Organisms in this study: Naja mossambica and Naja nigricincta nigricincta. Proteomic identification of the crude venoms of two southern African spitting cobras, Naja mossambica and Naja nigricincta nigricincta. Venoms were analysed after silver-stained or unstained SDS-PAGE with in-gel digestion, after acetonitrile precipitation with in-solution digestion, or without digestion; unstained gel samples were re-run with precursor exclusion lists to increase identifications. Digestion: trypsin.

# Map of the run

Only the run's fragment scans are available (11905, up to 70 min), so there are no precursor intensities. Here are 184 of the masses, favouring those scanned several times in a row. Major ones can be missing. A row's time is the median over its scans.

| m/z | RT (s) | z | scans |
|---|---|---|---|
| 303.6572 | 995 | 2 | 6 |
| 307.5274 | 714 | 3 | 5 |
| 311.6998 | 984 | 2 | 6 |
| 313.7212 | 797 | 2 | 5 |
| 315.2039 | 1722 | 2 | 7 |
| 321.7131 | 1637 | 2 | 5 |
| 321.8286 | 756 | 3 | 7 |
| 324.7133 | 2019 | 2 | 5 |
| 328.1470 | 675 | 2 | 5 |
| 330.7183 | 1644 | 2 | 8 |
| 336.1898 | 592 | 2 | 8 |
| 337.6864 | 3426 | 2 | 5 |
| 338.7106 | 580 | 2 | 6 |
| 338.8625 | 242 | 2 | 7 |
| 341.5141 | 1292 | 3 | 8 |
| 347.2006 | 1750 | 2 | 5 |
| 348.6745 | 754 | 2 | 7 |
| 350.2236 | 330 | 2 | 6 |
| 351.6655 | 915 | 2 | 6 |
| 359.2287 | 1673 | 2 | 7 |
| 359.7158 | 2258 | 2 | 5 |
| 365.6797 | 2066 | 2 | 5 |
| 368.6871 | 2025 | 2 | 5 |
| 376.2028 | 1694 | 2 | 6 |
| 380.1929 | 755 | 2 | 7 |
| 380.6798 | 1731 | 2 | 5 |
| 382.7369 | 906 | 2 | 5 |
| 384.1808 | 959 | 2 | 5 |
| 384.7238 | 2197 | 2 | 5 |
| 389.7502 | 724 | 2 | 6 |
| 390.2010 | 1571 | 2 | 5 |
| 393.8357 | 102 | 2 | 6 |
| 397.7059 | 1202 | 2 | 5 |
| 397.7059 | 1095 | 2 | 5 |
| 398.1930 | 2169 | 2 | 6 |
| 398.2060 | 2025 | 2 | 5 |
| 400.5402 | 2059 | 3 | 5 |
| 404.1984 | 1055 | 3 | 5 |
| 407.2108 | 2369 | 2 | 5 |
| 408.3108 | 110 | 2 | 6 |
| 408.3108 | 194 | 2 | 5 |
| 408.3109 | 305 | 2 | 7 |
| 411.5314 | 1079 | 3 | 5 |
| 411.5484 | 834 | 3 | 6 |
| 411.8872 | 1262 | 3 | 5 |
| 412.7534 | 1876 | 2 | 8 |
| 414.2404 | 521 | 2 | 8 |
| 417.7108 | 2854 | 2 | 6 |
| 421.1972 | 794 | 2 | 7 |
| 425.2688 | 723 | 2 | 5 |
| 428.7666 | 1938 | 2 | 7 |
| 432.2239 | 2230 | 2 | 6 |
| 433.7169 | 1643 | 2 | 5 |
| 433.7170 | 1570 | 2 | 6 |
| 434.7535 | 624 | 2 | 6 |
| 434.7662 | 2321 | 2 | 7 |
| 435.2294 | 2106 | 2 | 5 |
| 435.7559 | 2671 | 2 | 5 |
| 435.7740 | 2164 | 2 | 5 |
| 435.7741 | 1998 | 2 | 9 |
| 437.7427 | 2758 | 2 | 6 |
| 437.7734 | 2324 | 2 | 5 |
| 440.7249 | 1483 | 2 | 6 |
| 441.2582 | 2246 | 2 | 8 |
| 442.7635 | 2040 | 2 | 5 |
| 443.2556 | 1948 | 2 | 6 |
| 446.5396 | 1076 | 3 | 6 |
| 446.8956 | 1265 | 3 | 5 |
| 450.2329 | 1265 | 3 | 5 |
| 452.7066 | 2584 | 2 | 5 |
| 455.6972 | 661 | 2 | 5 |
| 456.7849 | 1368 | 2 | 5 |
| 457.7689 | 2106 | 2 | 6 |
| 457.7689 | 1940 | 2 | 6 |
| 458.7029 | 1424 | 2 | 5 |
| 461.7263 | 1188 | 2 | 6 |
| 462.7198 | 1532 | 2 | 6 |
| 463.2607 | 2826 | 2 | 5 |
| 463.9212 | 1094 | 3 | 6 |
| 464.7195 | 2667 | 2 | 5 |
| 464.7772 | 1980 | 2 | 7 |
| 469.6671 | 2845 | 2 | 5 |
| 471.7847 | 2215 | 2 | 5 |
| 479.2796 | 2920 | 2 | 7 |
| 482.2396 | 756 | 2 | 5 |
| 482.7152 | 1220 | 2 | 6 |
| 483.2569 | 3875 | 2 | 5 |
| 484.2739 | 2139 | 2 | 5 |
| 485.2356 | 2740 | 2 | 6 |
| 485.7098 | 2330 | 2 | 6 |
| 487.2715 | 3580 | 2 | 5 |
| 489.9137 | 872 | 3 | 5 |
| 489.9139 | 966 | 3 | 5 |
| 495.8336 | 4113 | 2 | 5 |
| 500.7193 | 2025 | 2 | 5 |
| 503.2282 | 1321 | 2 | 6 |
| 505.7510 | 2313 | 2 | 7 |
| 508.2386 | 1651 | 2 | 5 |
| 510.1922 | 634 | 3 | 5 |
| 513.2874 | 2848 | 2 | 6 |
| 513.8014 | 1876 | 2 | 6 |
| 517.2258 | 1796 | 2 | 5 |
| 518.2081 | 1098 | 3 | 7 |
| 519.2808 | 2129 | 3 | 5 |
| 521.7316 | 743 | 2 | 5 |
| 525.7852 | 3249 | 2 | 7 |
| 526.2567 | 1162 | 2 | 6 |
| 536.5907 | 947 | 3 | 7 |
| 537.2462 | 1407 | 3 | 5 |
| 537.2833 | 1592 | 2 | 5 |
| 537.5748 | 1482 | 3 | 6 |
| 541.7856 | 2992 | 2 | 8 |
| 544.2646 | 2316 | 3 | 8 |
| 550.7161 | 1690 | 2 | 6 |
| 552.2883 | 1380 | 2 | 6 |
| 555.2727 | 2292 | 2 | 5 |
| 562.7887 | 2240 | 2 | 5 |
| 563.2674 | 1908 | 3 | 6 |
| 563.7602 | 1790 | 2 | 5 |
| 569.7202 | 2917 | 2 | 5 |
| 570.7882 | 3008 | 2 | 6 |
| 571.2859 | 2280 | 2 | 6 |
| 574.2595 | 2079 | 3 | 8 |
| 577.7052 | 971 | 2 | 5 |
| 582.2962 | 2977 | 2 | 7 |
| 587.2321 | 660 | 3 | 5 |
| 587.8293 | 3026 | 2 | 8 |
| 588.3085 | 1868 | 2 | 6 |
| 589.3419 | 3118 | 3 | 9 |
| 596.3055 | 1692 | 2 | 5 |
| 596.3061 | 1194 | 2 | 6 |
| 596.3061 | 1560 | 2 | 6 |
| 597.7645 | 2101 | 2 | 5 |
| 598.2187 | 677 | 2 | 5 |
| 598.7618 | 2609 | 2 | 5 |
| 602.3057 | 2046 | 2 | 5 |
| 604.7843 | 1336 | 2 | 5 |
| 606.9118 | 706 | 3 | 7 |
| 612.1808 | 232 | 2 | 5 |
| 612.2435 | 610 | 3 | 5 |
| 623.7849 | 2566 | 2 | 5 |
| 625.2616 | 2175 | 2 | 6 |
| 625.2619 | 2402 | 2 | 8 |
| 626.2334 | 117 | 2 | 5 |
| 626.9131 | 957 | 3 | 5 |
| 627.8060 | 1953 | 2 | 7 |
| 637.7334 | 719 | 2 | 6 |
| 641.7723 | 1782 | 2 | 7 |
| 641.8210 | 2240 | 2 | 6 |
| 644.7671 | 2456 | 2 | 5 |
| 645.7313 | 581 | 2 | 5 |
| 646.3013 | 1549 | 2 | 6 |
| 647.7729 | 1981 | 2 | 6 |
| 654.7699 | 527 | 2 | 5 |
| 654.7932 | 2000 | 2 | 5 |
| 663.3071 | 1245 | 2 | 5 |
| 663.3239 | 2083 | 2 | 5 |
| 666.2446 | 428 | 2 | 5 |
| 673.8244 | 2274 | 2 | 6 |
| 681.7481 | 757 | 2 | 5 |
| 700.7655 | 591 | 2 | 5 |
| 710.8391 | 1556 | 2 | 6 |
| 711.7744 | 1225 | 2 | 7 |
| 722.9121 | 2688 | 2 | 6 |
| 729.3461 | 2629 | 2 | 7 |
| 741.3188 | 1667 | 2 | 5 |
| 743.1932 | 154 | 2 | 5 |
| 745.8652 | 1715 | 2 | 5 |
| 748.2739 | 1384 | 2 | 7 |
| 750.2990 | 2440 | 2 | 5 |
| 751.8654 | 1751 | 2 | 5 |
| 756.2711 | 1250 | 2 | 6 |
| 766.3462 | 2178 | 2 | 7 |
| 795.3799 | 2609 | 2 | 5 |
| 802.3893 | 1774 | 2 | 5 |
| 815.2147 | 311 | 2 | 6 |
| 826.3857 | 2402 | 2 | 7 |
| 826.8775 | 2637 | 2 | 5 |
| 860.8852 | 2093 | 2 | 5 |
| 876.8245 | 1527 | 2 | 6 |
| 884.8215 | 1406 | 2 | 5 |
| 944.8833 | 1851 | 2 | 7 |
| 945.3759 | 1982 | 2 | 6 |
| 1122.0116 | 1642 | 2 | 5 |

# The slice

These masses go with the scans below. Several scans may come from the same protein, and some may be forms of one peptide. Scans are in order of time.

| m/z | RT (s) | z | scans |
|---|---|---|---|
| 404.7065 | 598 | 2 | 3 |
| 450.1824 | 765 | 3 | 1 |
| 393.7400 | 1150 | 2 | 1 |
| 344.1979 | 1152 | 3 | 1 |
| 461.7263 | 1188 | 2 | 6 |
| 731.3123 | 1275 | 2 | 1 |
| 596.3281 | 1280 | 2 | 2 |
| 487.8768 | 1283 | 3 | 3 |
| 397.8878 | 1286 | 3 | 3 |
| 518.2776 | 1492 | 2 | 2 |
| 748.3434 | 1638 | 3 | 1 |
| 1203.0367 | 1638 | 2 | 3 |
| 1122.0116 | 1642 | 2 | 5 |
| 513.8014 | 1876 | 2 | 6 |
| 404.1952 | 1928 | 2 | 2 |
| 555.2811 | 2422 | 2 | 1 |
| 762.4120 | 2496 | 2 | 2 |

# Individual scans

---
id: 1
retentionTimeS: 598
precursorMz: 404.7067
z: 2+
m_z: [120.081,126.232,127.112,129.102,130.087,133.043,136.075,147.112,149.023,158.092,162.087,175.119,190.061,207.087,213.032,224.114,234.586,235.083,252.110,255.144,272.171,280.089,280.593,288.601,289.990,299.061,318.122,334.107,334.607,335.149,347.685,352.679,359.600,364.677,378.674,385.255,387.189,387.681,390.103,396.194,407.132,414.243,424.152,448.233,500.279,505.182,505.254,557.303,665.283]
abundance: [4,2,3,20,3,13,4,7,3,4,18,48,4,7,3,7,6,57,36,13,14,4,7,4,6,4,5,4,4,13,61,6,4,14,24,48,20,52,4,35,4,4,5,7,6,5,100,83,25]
Fragment matches: 175.12: y1 +R, 272.17: y2 +P, 385.26: y3 +L, 500.28: y4 +D, 557.30: y5 +G, 347.69: y6^2 +H, 252.11: b2 +NH, 424.15: b4 +GD, 158.09: y1-NH3, 255.14: y2-NH3, 235.08: b2-NH3, 407.13: b4-NH3, 224.11: a2, 396.19: precursor-NH3^2
Sequences that fit:
  NHGDLPR: 99%
Protein: Complement C3 (C3, Q01833, Naja naja)

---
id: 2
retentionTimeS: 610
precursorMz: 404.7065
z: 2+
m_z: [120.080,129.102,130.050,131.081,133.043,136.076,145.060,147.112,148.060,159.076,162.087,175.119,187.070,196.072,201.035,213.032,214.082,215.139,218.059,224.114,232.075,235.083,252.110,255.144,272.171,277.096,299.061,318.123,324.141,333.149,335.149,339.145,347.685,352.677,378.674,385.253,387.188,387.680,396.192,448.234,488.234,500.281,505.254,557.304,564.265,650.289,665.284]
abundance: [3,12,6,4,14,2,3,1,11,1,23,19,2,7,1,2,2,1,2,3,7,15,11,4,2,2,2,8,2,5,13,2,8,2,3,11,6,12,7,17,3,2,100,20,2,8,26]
Same precursor as scan 1 and at about the same time. Recurring here: that scan's b2, y1, y2, y3, y4, y5 and y6^2.
Fragment matches: 175.12: y1 +R, 272.17: y2 +P, 385.25: y3 +L, 500.28: y4 +D, 557.30: y5 +G, 347.69: y6^2 +H, 252.11: b2 +NH, 255.14: y2-NH3, 235.08: b2-NH3, 224.11: a2, 396.19: precursor-NH3^2
Sequences that fit:
  NHGDLPR: 99%
Protein: Complement C3 (C3, Q01833, Naja naja)

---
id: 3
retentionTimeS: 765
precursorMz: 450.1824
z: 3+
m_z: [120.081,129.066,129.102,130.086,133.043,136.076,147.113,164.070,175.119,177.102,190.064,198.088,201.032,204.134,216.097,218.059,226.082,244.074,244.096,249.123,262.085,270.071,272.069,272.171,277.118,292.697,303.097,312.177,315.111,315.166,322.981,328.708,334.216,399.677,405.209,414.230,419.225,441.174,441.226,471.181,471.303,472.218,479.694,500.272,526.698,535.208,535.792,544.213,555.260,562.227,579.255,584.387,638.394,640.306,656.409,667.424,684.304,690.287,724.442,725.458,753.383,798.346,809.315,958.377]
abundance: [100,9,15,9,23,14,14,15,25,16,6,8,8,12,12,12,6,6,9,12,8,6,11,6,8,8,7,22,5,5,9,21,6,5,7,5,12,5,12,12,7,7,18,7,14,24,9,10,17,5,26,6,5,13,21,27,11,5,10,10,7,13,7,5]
Fragment matches: 175.12: y1 +R, 312.18: y2 +H, 555.26: y4 +NE, 684.30: y5 +E, 798.35: y6 +N, 399.68: y6^2, 958.38: y7 +C(cam), 479.69: y7^2, 544.21: y8^2 +E, 471.18: y7-NH3^2, 535.21: y8-H2O^2, 120.08: imm(F), 133.04: imm(C(cam))
Sequences that fit:
  GGFEC(cam)NENEHR: 99%
Protein: Peptidase S1 domain-containing protein (A0A8C6Y2J5, Naja naja)

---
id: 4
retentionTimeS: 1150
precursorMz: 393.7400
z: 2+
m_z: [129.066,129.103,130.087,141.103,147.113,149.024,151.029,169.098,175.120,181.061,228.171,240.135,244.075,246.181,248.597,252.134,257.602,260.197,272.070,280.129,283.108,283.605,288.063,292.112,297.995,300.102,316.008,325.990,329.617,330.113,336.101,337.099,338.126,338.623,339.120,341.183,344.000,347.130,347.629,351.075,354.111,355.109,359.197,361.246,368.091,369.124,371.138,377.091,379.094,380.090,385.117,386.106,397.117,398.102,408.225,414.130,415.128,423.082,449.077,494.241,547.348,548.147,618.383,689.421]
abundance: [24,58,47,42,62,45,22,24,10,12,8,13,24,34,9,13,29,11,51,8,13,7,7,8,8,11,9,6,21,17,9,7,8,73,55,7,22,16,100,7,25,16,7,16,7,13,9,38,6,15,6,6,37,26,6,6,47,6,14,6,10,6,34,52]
Fragment matches: 147.11: y1 +K, 260.20: y2 +I, 361.25: y3 +T, 129.10: y1-H2O, 130.09: y1-NH3, 408.23: b4-H2O
Sequences that fit:
  QPTVTIK: 30%
Protein: 78 kDa glucose-regulated protein (HSPA5, A0A8C6VLQ2, Naja naja), if the peptide is right

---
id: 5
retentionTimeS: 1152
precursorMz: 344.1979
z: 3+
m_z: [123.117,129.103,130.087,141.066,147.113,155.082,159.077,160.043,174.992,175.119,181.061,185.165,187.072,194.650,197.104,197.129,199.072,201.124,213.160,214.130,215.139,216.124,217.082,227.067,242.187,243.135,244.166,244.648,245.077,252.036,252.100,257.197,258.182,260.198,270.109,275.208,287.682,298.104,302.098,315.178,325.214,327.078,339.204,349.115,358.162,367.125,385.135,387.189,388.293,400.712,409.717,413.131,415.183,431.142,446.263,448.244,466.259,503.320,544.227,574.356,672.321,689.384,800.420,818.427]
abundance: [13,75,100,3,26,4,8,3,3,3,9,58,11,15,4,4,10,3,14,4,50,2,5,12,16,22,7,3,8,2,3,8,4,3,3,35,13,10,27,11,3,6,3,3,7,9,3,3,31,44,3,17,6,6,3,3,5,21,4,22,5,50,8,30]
Fragment matches: 147.11: y1 +K, 275.21: y2 +K, 388.29: y3 +L, 194.65: y3^2, 503.32: y4 +D, 574.36: y5 +A, 287.68: y5^2, 689.38: y6 +D, 818.43: y7 +E, 409.72: y7^2, 466.26: y8^2 +L, 213.16: b2 +VL, 129.10: y1-H2O, 130.09: y1-NH3, 257.20: y2-H2O, 258.18: y2-NH3, 800.42: y7-H2O, 400.71: y7-H2O^2, 185.17: a2, 159.08: internal-DA-CO, 187.07: internal-DA, 215.14: internal-LE-CO, 217.08: internal-ED-CO, 227.07: internal-ED-H2O, 242.19: internal-LK, 243.14: internal-LE, 245.08: internal-ED, 302.10: internal-DAD, 358.16: internal-LED, 415.18: internal-DADL, 431.14: internal-EDAD
Sequences that fit:
  VLEDADLKK: 99%
Protein: 78 kDa glucose-regulated protein (HSPA5, A0A8C6VLQ2, Naja naja)

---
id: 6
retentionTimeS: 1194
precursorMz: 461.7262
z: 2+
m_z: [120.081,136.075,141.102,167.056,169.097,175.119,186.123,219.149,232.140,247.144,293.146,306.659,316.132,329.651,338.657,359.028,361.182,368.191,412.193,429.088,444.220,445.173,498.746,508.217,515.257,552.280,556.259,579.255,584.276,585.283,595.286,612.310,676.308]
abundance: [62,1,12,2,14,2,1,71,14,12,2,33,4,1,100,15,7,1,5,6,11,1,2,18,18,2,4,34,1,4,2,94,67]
Fragment matches: 175.12: y1 +R, 232.14: y2 +G, 361.18: y3 +E, 508.22: y4 +M(ox), 579.26: y5 +A, 676.31: y6 +P, 338.66: y6^2, 412.19: y7^2 +F, 247.14: b2 +VF, 444.22: y4-CH4SO, 515.26: y5-CH4SO, 612.31: y6-CH4SO, 306.66: y6-CH4SO^2, 329.65: y6-H2O^2, 219.15: a2, 141.10: internal-PA-CO, 169.10: internal-PA, 316.13: internal-PAM(ox), 445.17: internal-PAM(ox)E, 120.08: imm(F)
Sequences that fit:
  VFPAM(ox)EGR: 99%
Protein: Snake venom 5'-nucleotidase (A0A8C6XAL5, Naja naja)

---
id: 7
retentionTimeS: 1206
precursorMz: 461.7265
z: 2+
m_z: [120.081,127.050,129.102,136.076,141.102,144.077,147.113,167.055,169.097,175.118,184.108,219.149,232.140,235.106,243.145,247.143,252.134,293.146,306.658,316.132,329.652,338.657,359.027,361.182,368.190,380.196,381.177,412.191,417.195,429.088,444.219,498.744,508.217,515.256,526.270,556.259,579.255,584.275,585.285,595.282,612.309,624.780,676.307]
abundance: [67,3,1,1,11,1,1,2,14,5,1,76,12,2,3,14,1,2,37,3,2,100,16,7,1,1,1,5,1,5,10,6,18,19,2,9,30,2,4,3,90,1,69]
The same precursor as scan 6 and at about the same time. Recurring here: scan 6's y1, y2, y3, y4, y5, y6, y6^2 and y7^2.
Fragment matches: 175.12: y1 +R, 232.14: y2 +G, 361.18: y3 +E, 508.22: y4 +M(ox), 579.26: y5 +A, 676.31: y6 +P, 338.66: y6^2, 412.19: y7^2 +F, 247.14: b2 +VF, 444.22: y4-CH4SO, 515.26: y5-CH4SO, 612.31: y6-CH4SO, 306.66: y6-CH4SO^2, 329.65: y6-H2O^2, 219.15: a2, 141.10: internal-PA-CO, 169.10: internal-PA, 316.13: internal-PAM(ox), 120.08: imm(F)
Sequences that fit:
  VFPAM(ox)EGR: 99%
Protein: Snake venom 5'-nucleotidase (A0A8C6XAL5, Naja naja)

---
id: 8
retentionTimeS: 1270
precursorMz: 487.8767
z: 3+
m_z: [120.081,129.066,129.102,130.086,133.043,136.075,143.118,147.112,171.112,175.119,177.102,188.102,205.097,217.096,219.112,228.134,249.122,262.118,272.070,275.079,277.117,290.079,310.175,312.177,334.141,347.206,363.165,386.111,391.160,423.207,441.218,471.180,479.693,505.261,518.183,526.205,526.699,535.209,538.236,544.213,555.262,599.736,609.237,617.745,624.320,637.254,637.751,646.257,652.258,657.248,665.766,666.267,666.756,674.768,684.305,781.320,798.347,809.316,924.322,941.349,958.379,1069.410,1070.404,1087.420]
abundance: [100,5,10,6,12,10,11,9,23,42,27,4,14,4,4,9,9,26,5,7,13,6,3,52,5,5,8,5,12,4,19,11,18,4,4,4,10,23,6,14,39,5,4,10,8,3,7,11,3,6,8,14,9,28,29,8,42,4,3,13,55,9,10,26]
Against scan 3, this peptide measures about 113.08 Da heavier. Recurring here: scan 3's y1, y2, y4, y5, y6, y7, y7^2 and y8^2.
Fragment matches: 175.12: y1 +R, 312.18: y2 +H, 441.22: y3 +E, 555.26: y4 +N, 684.31: y5 +E, 798.35: y6 +N, 958.38: y7 +C(cam), 479.69: y7^2, 1087.42: y8 +E, 544.21: y8^2, 617.75: y9^2 +F, 646.26: y10^2 +G, 674.77: y11^2 +G, 171.11: b2 +IG, 228.13: b3 +G, 423.21: y3-H2O, 538.24: y4-NH3, 334.14: y5-NH3^2, 781.32: y6-NH3, 391.16: y6-NH3^2, 941.35: y7-NH3, 471.18: y7-NH3^2, 1069.41: y8-H2O, 535.21: y8-H2O^2, 609.24: y9-NH3^2, 637.25: y10-H2O^2, 665.77: y11-H2O^2, 143.12: a2, 177.10: internal-GF-CO, 205.10: internal-GF, 249.12: internal-FE-CO, 262.12: internal-GGF, 272.07: internal-EC(cam)-H2O, 275.08: internal-C(cam)N, 277.12: internal-FE, 290.08: internal-EC(cam), 120.08: imm(F), 133.04: imm(C(cam)), 1070.40: y8-H2O isotope
Sequences that fit:
  IGGFEC(cam)NENEHR: 99%
Protein: Peptidase S1 domain-containing protein (A0A8C6Y2J5, Naja naja)

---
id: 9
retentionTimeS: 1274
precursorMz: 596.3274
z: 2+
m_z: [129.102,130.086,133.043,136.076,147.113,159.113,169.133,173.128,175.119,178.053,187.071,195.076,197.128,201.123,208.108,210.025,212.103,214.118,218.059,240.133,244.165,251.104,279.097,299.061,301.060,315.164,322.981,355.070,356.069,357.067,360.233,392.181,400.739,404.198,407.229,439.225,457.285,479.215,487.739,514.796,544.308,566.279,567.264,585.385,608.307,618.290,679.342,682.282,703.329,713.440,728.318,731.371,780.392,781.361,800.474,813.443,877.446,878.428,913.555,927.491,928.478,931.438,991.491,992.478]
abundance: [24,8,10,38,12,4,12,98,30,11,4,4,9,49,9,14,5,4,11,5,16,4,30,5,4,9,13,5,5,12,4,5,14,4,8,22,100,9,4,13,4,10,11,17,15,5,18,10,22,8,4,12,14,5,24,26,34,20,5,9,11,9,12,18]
Fragment matches: 175.12: y1 +R, 360.23: y3 +GK, 457.29: y4 +P, 585.39: y5 +K, 713.44: y6 +Q, 800.47: y7 +S, 400.74: y7^2, 913.56: y8 +L, 514.80: y9^2 +D, 279.10: b2 +YD, 392.18: b3 +L, 479.22: b4 +S, 251.10: a2, 136.08: imm(Y)
Sequences that fit:
  YDLSQKPGKR: 99%
Protein: Snake venom 5'-nucleotidase (A0A8C6XAL5, Naja naja)

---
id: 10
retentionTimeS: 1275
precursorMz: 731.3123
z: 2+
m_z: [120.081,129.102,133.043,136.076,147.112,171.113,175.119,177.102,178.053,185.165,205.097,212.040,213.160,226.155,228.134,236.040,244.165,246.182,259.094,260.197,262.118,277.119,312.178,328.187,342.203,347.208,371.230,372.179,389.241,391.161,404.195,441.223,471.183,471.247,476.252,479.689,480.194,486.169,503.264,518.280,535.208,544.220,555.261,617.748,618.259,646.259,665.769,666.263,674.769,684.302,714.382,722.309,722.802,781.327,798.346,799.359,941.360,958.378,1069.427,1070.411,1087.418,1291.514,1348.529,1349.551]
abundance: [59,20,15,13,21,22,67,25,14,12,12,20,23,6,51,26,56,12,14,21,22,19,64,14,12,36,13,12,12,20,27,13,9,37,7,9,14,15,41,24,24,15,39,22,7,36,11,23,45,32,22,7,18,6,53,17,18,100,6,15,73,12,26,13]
The same neutral mass as scan 8, in a different charge state and at about the same time. Recurring here: scan 8's y6, y7, y7^2, y8, y8^2, y9^2, y10^2 and y11^2.
Fragment matches: 175.12: y1 +R, 312.18: y2 +H, 441.22: y3 +E, 555.26: y4 +N, 684.30: y5 +E, 798.35: y6 +N, 958.38: y7 +C(cam), 479.69: y7^2, 1087.42: y8 +E, 544.22: y8^2, 617.75: y9^2 +F, 1291.51: y10 +G, 646.26: y10^2, 1348.53: y11 +G, 674.77: y11^2, 171.11: b2 +IG, 228.13: b3 +G, 781.33: y6-NH3, 391.16: y6-NH3^2, 941.36: y7-NH3, 471.18: y7-NH3^2, 535.21: y8-H2O^2, 665.77: y11-H2O^2, 666.26: y11-NH3^2, 722.31: precursor-H2O^2, 722.80: precursor-NH3^2, 177.10: internal-GF-CO, 205.10: internal-GF, 262.12: internal-GGF, 277.12: internal-FE, 120.08: imm(F), 133.04: imm(C(cam))
Sequences that fit:
  IGGFEC(cam)NENEHR: 99%
Protein: Peptidase S1 domain-containing protein (A0A8C6Y2J5, Naja naja)

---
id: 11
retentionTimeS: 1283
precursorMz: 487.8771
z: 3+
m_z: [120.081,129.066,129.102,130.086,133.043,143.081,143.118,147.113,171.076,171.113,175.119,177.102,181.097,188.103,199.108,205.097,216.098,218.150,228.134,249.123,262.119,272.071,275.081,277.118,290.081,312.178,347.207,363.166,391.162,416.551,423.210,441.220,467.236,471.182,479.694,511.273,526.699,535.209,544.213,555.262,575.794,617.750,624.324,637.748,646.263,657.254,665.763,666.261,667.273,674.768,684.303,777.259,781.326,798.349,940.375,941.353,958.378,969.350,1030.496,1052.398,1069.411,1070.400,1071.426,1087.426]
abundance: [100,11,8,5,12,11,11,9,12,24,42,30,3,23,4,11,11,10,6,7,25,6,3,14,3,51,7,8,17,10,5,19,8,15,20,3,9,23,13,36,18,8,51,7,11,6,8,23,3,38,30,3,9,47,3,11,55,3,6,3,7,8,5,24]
The same neutral mass as scan 10, at another charge and at about the same time. The peaks in common include scan 10's y6, y7, y7^2, y8, y8^2, y9^2, y10^2 and y11^2.
Fragment matches: 175.12: y1 +R, 312.18: y2 +H, 441.22: y3 +E, 555.26: y4 +N, 684.30: y5 +E, 798.35: y6 +N, 958.38: y7 +C(cam), 479.69: y7^2, 1087.43: y8 +E, 544.21: y8^2, 617.75: y9^2 +F, 646.26: y10^2 +G, 674.77: y11^2 +G, 171.11: b2 +IG, 228.13: b3 +G, 423.21: y3-H2O, 667.27: y5-NH3, 781.33: y6-NH3, 391.16: y6-NH3^2, 940.38: y7-H2O, 941.35: y7-NH3, 471.18: y7-NH3^2, 1069.41: y8-H2O, 1070.40: y8-NH3, 535.21: y8-H2O^2, 637.75: y10-NH3^2, 665.76: y11-H2O^2, 666.26: y11-NH3^2, 143.12: a2, 177.10: internal-GF-CO, 205.10: internal-GF, 249.12: internal-FE-CO, 262.12: internal-GGF, 272.07: internal-EC(cam)-H2O, 275.08: internal-C(cam)N, 277.12: internal-FE, 290.08: internal-EC(cam), 120.08: imm(F), 133.04: imm(C(cam))
Sequences that fit:
  IGGFEC(cam)NENEHR: 99%
Protein: Peptidase S1 domain-containing protein (A0A8C6Y2J5, Naja naja)

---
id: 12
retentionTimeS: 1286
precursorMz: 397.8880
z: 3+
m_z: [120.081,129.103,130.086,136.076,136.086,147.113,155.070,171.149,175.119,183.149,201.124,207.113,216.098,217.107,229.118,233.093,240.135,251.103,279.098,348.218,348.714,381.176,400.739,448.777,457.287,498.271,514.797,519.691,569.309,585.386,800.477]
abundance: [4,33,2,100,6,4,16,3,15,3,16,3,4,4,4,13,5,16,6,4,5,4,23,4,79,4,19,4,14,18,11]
The same neutral mass as scan 9, in a different charge state and at about the same time. Shared peaks include scan 9's b2, y1, y4, y5, y7, y7^2 and y9^2.
Fragment matches: 175.12: y1 +R, 457.29: y4 +PGK, 585.39: y5 +K, 800.48: y7 +SQ, 400.74: y7^2, 514.80: y9^2 +DL, 279.10: b2 +YD, 348.71: y6-NH3^2, 448.78: y8-NH3^2, 251.10: a2, 201.12: internal-LS, 216.10: internal-SQ, 229.12: internal-DL, 136.08: imm(Y)
Sequences that fit:
  YDLSQKPGKR: 99%
Protein: Snake venom 5'-nucleotidase (A0A8C6XAL5, Naja naja)

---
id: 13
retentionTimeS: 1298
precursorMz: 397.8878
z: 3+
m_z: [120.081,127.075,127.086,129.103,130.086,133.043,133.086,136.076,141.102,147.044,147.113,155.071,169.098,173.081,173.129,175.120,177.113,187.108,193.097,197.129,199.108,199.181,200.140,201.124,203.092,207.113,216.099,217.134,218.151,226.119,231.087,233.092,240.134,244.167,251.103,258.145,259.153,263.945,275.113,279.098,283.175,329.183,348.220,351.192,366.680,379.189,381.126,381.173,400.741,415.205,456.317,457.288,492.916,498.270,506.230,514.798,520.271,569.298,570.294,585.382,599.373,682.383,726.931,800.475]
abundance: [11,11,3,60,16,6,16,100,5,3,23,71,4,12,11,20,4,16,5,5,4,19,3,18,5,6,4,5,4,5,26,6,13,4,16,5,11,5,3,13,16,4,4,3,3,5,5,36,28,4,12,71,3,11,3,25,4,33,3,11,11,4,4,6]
Same precursor as scan 12 and at about the same time. The peaks in common include scan 12's b2, y1, y4, y5, y7, y7^2 and y9^2.
Fragment matches: 175.12: y1 +R, 457.29: y4 +PGK, 585.38: y5 +K, 800.48: y7 +SQ, 400.74: y7^2, 514.80: y9^2 +DL, 279.10: b2 +YD, 251.10: a2, 283.18: internal-KPG, 329.18: internal-LSQ, 136.08: imm(Y)
Sequences that fit:
  YDLSQKPGKR: 99%
Protein: Snake venom 5'-nucleotidase (A0A8C6XAL5, Naja naja)

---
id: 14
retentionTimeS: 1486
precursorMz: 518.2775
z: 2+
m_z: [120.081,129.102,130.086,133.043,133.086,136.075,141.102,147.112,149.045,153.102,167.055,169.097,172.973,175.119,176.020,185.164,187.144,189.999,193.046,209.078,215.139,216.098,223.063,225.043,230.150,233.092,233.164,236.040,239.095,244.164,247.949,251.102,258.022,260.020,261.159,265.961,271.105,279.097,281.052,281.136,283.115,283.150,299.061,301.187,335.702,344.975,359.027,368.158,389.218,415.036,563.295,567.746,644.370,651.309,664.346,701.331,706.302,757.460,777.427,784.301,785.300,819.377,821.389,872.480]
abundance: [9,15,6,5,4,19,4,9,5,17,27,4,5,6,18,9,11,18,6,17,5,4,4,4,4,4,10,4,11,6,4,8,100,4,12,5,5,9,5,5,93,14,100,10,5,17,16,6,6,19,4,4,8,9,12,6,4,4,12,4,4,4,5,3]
Relative to scan 9, the neutral mass is about 156.10 Da lighter. Shared peaks include that scan's b2. Moved by the same mass: that scan's y4 to 301.19 (y3 here), y7 to 644.37 (y6 here), y8 to 757.46 (y7 here).
Fragment matches: 147.11: y1 +K, 301.19: y3 +PG, 644.37: y6 +SQK, 757.46: y7 +L, 872.48: y8 +D, 279.10: b2 +YD, 129.10: y1-H2O, 130.09: y1-NH3, 251.10: a2, 136.08: imm(Y)
Sequences that fit:
  YDLSQKPGK: 80%
Protein: Snake venom 5'-nucleotidase (A0A8C6XAL5, Naja naja), if the peptide is right

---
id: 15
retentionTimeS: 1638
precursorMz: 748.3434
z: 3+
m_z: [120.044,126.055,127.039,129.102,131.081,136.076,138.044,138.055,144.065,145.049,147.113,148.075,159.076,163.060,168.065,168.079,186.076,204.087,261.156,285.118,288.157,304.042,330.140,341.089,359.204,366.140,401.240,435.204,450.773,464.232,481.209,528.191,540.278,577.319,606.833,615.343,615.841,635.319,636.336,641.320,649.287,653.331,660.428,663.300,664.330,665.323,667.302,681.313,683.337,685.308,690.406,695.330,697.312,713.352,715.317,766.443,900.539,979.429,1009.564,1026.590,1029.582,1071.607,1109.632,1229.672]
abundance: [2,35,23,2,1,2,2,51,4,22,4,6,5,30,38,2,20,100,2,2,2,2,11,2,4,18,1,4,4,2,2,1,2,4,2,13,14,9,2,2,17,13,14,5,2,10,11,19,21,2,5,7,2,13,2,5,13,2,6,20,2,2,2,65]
Fragment matches: 147.11: y1 +K, 261.16: y2 +N, 131.08: y2^2, 159.08: b2 +AS, 330.14: b4 +GN, 540.28: b6 +PI, 766.44: b8 +LL, 129.10: y1-H2O, 636.34: b7-NH3, 138.06: ox HexNAc fragment, 144.07: ox HexNAc fragment, 168.07: ox HexNAc-2H2O, 186.08: ox HexNAc-H2O, 204.09: ox HexNAc, 366.14: ox HexHexNAc, 528.19: ox Hex2HexNAc, 615.34: Y1^2, 1026.59: Y0, 1229.67: Y1, 615.84: Y1^2 isotope
Sequences that fit:
  ASGNPILLN(HexNAc2Hex5)K: 90%
Protein: Snake venom 5'-nucleotidase (A0A8C6XAL5, Naja naja)

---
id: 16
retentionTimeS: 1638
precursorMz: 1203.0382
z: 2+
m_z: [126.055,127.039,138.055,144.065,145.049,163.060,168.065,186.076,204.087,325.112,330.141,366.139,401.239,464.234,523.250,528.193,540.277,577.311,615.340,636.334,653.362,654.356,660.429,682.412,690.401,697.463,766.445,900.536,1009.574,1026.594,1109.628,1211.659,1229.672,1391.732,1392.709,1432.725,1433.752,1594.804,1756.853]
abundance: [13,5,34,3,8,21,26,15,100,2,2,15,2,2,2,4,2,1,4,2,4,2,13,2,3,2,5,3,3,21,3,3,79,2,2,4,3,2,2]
Fragment matches: 697.46: y6, 330.14: b4, 540.28: b6 +PI, 653.36: b7 +L, 766.45: b8 +L, 523.25: b6-NH3, 636.33: b7-NH3, 138.06: ox HexNAc fragment, 144.07: ox HexNAc fragment, 168.07: ox HexNAc-2H2O, 186.08: ox HexNAc-H2O, 204.09: ox HexNAc, 366.14: ox HexHexNAc, 528.19: ox Hex2HexNAc, 615.34: Y1^2, 1026.59: Y0, 1229.67: Y1, 1594.80: Y3, 1756.85: Y4
Sequences that fit:
  ASGNPILLN(HexNAc2Hex6)K: 90%
Protein: Snake venom 5'-nucleotidase (A0A8C6XAL5, Naja naja)

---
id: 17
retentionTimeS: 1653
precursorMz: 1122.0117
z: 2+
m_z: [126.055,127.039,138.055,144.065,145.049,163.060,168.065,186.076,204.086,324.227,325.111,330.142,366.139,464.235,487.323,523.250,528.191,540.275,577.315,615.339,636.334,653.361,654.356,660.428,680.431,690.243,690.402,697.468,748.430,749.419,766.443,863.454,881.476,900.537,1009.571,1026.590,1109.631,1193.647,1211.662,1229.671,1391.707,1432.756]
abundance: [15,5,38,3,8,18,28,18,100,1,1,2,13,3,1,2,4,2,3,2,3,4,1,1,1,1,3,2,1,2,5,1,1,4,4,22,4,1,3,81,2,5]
Fragment matches: 487.32: y4, 697.47: y6 +PI, 330.14: b4, 540.28: b6 +PI, 653.36: b7 +L, 766.44: b8 +L, 680.43: y6-NH3, 523.25: b6-NH3, 636.33: b7-NH3, 748.43: b8-H2O, 749.42: b8-NH3, 863.45: b9-NH3, 138.06: ox HexNAc fragment, 144.07: ox HexNAc fragment, 168.07: ox HexNAc-2H2O, 186.08: ox HexNAc-H2O, 204.09: ox HexNAc, 366.14: ox HexHexNAc, 528.19: ox Hex2HexNAc, 615.34: Y1^2, 1026.59: Y0, 1229.67: Y1, 1432.76: Y2, 324.23: internal-PIL
Sequences that fit:
  ASGNPILLN(HexNAc2Hex5)K: 90%
Protein: Snake venom 5'-nucleotidase (A0A8C6XAL5, Naja naja)

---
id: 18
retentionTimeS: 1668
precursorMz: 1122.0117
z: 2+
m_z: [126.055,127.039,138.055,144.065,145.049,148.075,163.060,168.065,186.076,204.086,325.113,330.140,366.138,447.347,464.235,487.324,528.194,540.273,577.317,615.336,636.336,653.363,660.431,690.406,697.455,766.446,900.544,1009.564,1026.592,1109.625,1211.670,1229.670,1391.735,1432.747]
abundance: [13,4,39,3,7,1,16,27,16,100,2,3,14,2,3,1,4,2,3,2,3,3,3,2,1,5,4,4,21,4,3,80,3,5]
Fragment matches: 487.32: y4, 697.46: y6 +PI, 330.14: b4, 540.27: b6 +PI, 653.36: b7 +L, 766.45: b8 +L, 636.34: b7-NH3, 138.06: ox HexNAc fragment, 144.07: ox HexNAc fragment, 168.07: ox HexNAc-2H2O, 186.08: ox HexNAc-H2O, 204.09: ox HexNAc, 366.14: ox HexHexNAc, 528.19: ox Hex2HexNAc, 615.34: Y1^2, 1026.59: Y0, 1229.67: Y1, 1432.75: Y2
Sequences that fit:
  ASGNPILLN(HexNAc2Hex5)K: 90%
Protein: Snake venom 5'-nucleotidase (A0A8C6XAL5, Naja naja)

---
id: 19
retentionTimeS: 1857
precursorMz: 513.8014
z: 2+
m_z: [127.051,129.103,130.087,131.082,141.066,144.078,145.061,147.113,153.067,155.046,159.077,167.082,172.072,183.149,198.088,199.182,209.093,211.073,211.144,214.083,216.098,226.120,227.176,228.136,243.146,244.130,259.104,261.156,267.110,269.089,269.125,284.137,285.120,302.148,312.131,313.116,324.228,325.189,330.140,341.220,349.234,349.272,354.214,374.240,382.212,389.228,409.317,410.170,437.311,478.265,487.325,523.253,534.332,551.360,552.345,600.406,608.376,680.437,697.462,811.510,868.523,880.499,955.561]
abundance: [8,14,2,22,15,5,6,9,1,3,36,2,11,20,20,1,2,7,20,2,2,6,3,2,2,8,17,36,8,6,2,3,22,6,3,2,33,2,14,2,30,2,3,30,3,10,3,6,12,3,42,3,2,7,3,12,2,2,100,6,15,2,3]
Fragment matches: 147.11: y1 +K, 261.16: y2 +N, 374.24: y3 +L, 487.33: y4 +L, 600.41: y5 +I, 697.46: y6 +P, 349.23: y6^2, 811.51: y7 +N, 868.52: y8 +G, 955.56: y9 +S, 159.08: b2 +AS, 216.10: b3 +G, 330.14: b4 +N, 880.50: b9, 129.10: y1-H2O, 130.09: y1-NH3, 243.15: y2-H2O, 244.13: y2-NH3, 680.44: y6-NH3, 141.07: b2-H2O, 198.09: b3-H2O, 312.13: b4-H2O, 313.12: b4-NH3, 410.17: b5-NH3, 523.25: b6-NH3, 131.08: a2, 302.15: a4, 127.05: internal-SG-H2O, 144.08: internal-GN-CO, 145.06: internal-SG, 172.07: internal-GN, 183.15: internal-PI-CO, 199.18: internal-IL-CO, 211.14: internal-PI, 227.18: internal-IL, 228.14: internal-LN, 259.10: internal-SGN, 269.13: internal-GNP, 324.23: internal-PIL, 325.19: internal-NPI, 341.22: internal-LLN, 382.21: internal-GNPI, 437.31: internal-PILL, 551.36: internal-PILLN
Sequences that fit:
  ASGNPILLNK: 99%
Protein: Snake venom 5'-nucleotidase (A0A8C6XAL5, Naja naja)

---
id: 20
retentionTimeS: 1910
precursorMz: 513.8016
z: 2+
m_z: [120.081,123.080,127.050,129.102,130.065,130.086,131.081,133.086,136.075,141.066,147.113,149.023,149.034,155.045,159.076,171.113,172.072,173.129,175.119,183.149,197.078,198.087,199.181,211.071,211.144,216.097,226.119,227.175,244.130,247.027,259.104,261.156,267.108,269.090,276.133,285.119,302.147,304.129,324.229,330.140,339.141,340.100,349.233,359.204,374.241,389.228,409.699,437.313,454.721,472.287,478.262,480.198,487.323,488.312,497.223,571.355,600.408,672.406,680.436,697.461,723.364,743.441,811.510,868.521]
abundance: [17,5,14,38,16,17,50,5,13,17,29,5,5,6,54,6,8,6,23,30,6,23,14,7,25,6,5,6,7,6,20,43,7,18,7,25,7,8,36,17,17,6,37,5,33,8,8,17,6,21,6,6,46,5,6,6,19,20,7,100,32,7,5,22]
The same precursor as scan 19. Recurring here: scan 19's y2, y3, y4, y5, y6, y6^2, y7 and y8.
Fragment matches: 147.11: y1 +K, 261.16: y2 +N, 374.24: y3 +L, 487.32: y4 +L, 600.41: y5 +I, 697.46: y6 +P, 349.23: y6^2, 811.51: y7 +N, 868.52: y8 +G, 159.08: b2 +AS, 216.10: b3 +G, 330.14: b4 +N, 129.10: y1-H2O, 130.09: y1-NH3, 244.13: y2-NH3, 680.44: y6-NH3, 141.07: b2-H2O, 198.09: b3-H2O, 131.08: a2, 302.15: a4, 172.07: internal-GN, 183.15: internal-PI-CO, 199.18: internal-IL-CO, 211.14: internal-PI, 227.18: internal-IL, 259.10: internal-SGN, 324.23: internal-PIL, 437.31: internal-PILL
Sequences that fit:
  ASGNPILLNK: 99%
Protein: Snake venom 5'-nucleotidase (A0A8C6XAL5, Naja naja)

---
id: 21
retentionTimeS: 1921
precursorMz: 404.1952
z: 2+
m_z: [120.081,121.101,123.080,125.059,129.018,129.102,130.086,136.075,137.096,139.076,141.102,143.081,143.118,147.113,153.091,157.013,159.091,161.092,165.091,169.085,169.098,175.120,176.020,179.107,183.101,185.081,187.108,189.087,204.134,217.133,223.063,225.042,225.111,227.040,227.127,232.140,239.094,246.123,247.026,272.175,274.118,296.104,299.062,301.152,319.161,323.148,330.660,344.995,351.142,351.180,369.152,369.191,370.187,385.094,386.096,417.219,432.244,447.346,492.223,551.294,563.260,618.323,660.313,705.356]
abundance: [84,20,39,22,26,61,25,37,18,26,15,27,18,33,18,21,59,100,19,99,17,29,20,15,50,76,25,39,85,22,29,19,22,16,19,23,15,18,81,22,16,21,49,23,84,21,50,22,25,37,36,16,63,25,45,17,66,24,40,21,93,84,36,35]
Fragment matches: 175.12: y1 +R, 232.14: y2 +G, 492.22: y4 +ME, 563.26: y5 +A, 660.31: y6 +P, 330.66: y6^2, 217.13: a2, 120.08: imm(F)
Sequences that fit:
  FPAMEGR: 85%
Protein: Snake venom 5'-nucleotidase (A0A8C6XAL5, Naja naja)

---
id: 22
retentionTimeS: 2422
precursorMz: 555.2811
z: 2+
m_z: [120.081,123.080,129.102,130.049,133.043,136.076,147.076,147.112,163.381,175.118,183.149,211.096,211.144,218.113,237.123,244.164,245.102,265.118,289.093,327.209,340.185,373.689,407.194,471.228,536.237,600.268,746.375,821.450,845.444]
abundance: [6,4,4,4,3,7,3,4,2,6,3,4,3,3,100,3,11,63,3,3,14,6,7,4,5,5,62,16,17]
Fragment matches: 147.11: y1 +K, 407.19: y3 +ME, 536.24: y4 +E, 746.38: y6 +PL, 373.69: y6^2, 845.44: y7 +V, 265.12: b2 +TY, 129.10: y1-H2O, 237.12: a2, 183.15: internal-PL-CO, 211.14: internal-PL, 340.19: internal-PLE, 471.23: internal-PLEM, 600.27: internal-PLEME, 136.08: imm(Y)
Sequences that fit:
  TYVPLEMEK: 99%
Protein: Snake venom 5'-nucleotidase (A0A8C6XAL5, Naja naja)

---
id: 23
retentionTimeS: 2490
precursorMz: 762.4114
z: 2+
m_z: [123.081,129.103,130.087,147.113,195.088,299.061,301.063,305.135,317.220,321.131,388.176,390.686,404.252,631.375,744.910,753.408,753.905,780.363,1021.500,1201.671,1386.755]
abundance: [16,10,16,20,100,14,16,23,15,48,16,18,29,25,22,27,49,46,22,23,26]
Fragment matches: 147.11: y1 +K, 317.22: y3 +GI, 404.25: y4 +S, 631.38: y6 +QV, 1201.67: y12, 1386.76: y14 +GQ, 195.09: b2 +HG, 780.36: b8, 390.69: b8^2, 1021.50: b10 +LQ, 129.10: y1-H2O, 130.09: y1-NH3, 305.14: b3-H2O, 753.41: precursor-H2O^2, 753.91: precursor-NH3^2
Sequences that fit:
  HGQGTGELLQVSGIK: 99%
Protein: Snake venom 5'-nucleotidase (A0A8C6XAL5, Naja naja)

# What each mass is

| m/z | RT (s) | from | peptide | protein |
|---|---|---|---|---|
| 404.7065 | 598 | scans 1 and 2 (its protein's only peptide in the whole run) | NHGDLPR | C3 (rests on one peptide) |
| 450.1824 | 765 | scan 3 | GGFEC(cam)NENEHR | Peptidase S1 domain-containing protein (A0A8C6Y2J5) |
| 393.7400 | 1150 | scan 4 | QPTVTIK (only a guess) | HSPA5, if the peptide is right |
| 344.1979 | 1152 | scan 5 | VLEDADLKK | HSPA5 |
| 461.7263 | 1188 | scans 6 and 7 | VFPAM(ox)EGR | Snake venom 5'-nucleotidase (A0A8C6XAL5) |
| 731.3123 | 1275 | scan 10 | IGGFEC(cam)NENEHR | Peptidase S1 domain-containing protein (A0A8C6Y2J5) |
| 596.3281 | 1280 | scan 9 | YDLSQKPGKR | Snake venom 5'-nucleotidase (A0A8C6XAL5) |
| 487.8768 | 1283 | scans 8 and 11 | IGGFEC(cam)NENEHR | Peptidase S1 domain-containing protein (A0A8C6Y2J5) |
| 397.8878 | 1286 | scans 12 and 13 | YDLSQKPGKR | Snake venom 5'-nucleotidase (A0A8C6XAL5) |
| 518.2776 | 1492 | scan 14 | YDLSQKPGK (uncertain) | Snake venom 5'-nucleotidase (A0A8C6XAL5), if the peptide is right |
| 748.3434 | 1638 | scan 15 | ASGNPILLN(HexNAc2Hex5)K | Snake venom 5'-nucleotidase (A0A8C6XAL5) |
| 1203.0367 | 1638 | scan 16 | ASGNPILLN(HexNAc2Hex6)K | Snake venom 5'-nucleotidase (A0A8C6XAL5) |
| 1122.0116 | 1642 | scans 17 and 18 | ASGNPILLN(HexNAc2Hex5)K | Snake venom 5'-nucleotidase (A0A8C6XAL5) |
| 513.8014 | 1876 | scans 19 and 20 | ASGNPILLNK | Snake venom 5'-nucleotidase (A0A8C6XAL5) |
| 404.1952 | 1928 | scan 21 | FPAMEGR | Snake venom 5'-nucleotidase (A0A8C6XAL5) |
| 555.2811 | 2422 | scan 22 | TYVPLEMEK | Snake venom 5'-nucleotidase (A0A8C6XAL5) |
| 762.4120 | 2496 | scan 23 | HGQGTGELLQVSGIK | Snake venom 5'-nucleotidase (A0A8C6XAL5) |

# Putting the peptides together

- Scans 3, 8, 10 and 11: 2 peptides of Peptidase S1 domain-containing protein (A0A8C6Y2J5, Naja naja). These scans cover residues 46-57 of its 276 residues.
- Scans 6, 7, 9, 12, 13, 15, 16, 17, 18, 19, 20, 21, 22 and 23: 6 peptides of Snake venom 5'-nucleotidase (A0A8C6XAL5, Naja naja). These scans cover residues 297-306, 437-451, 454-463, 478-486 and 533-540 of its 568 residues. Scan 14 may belong here too.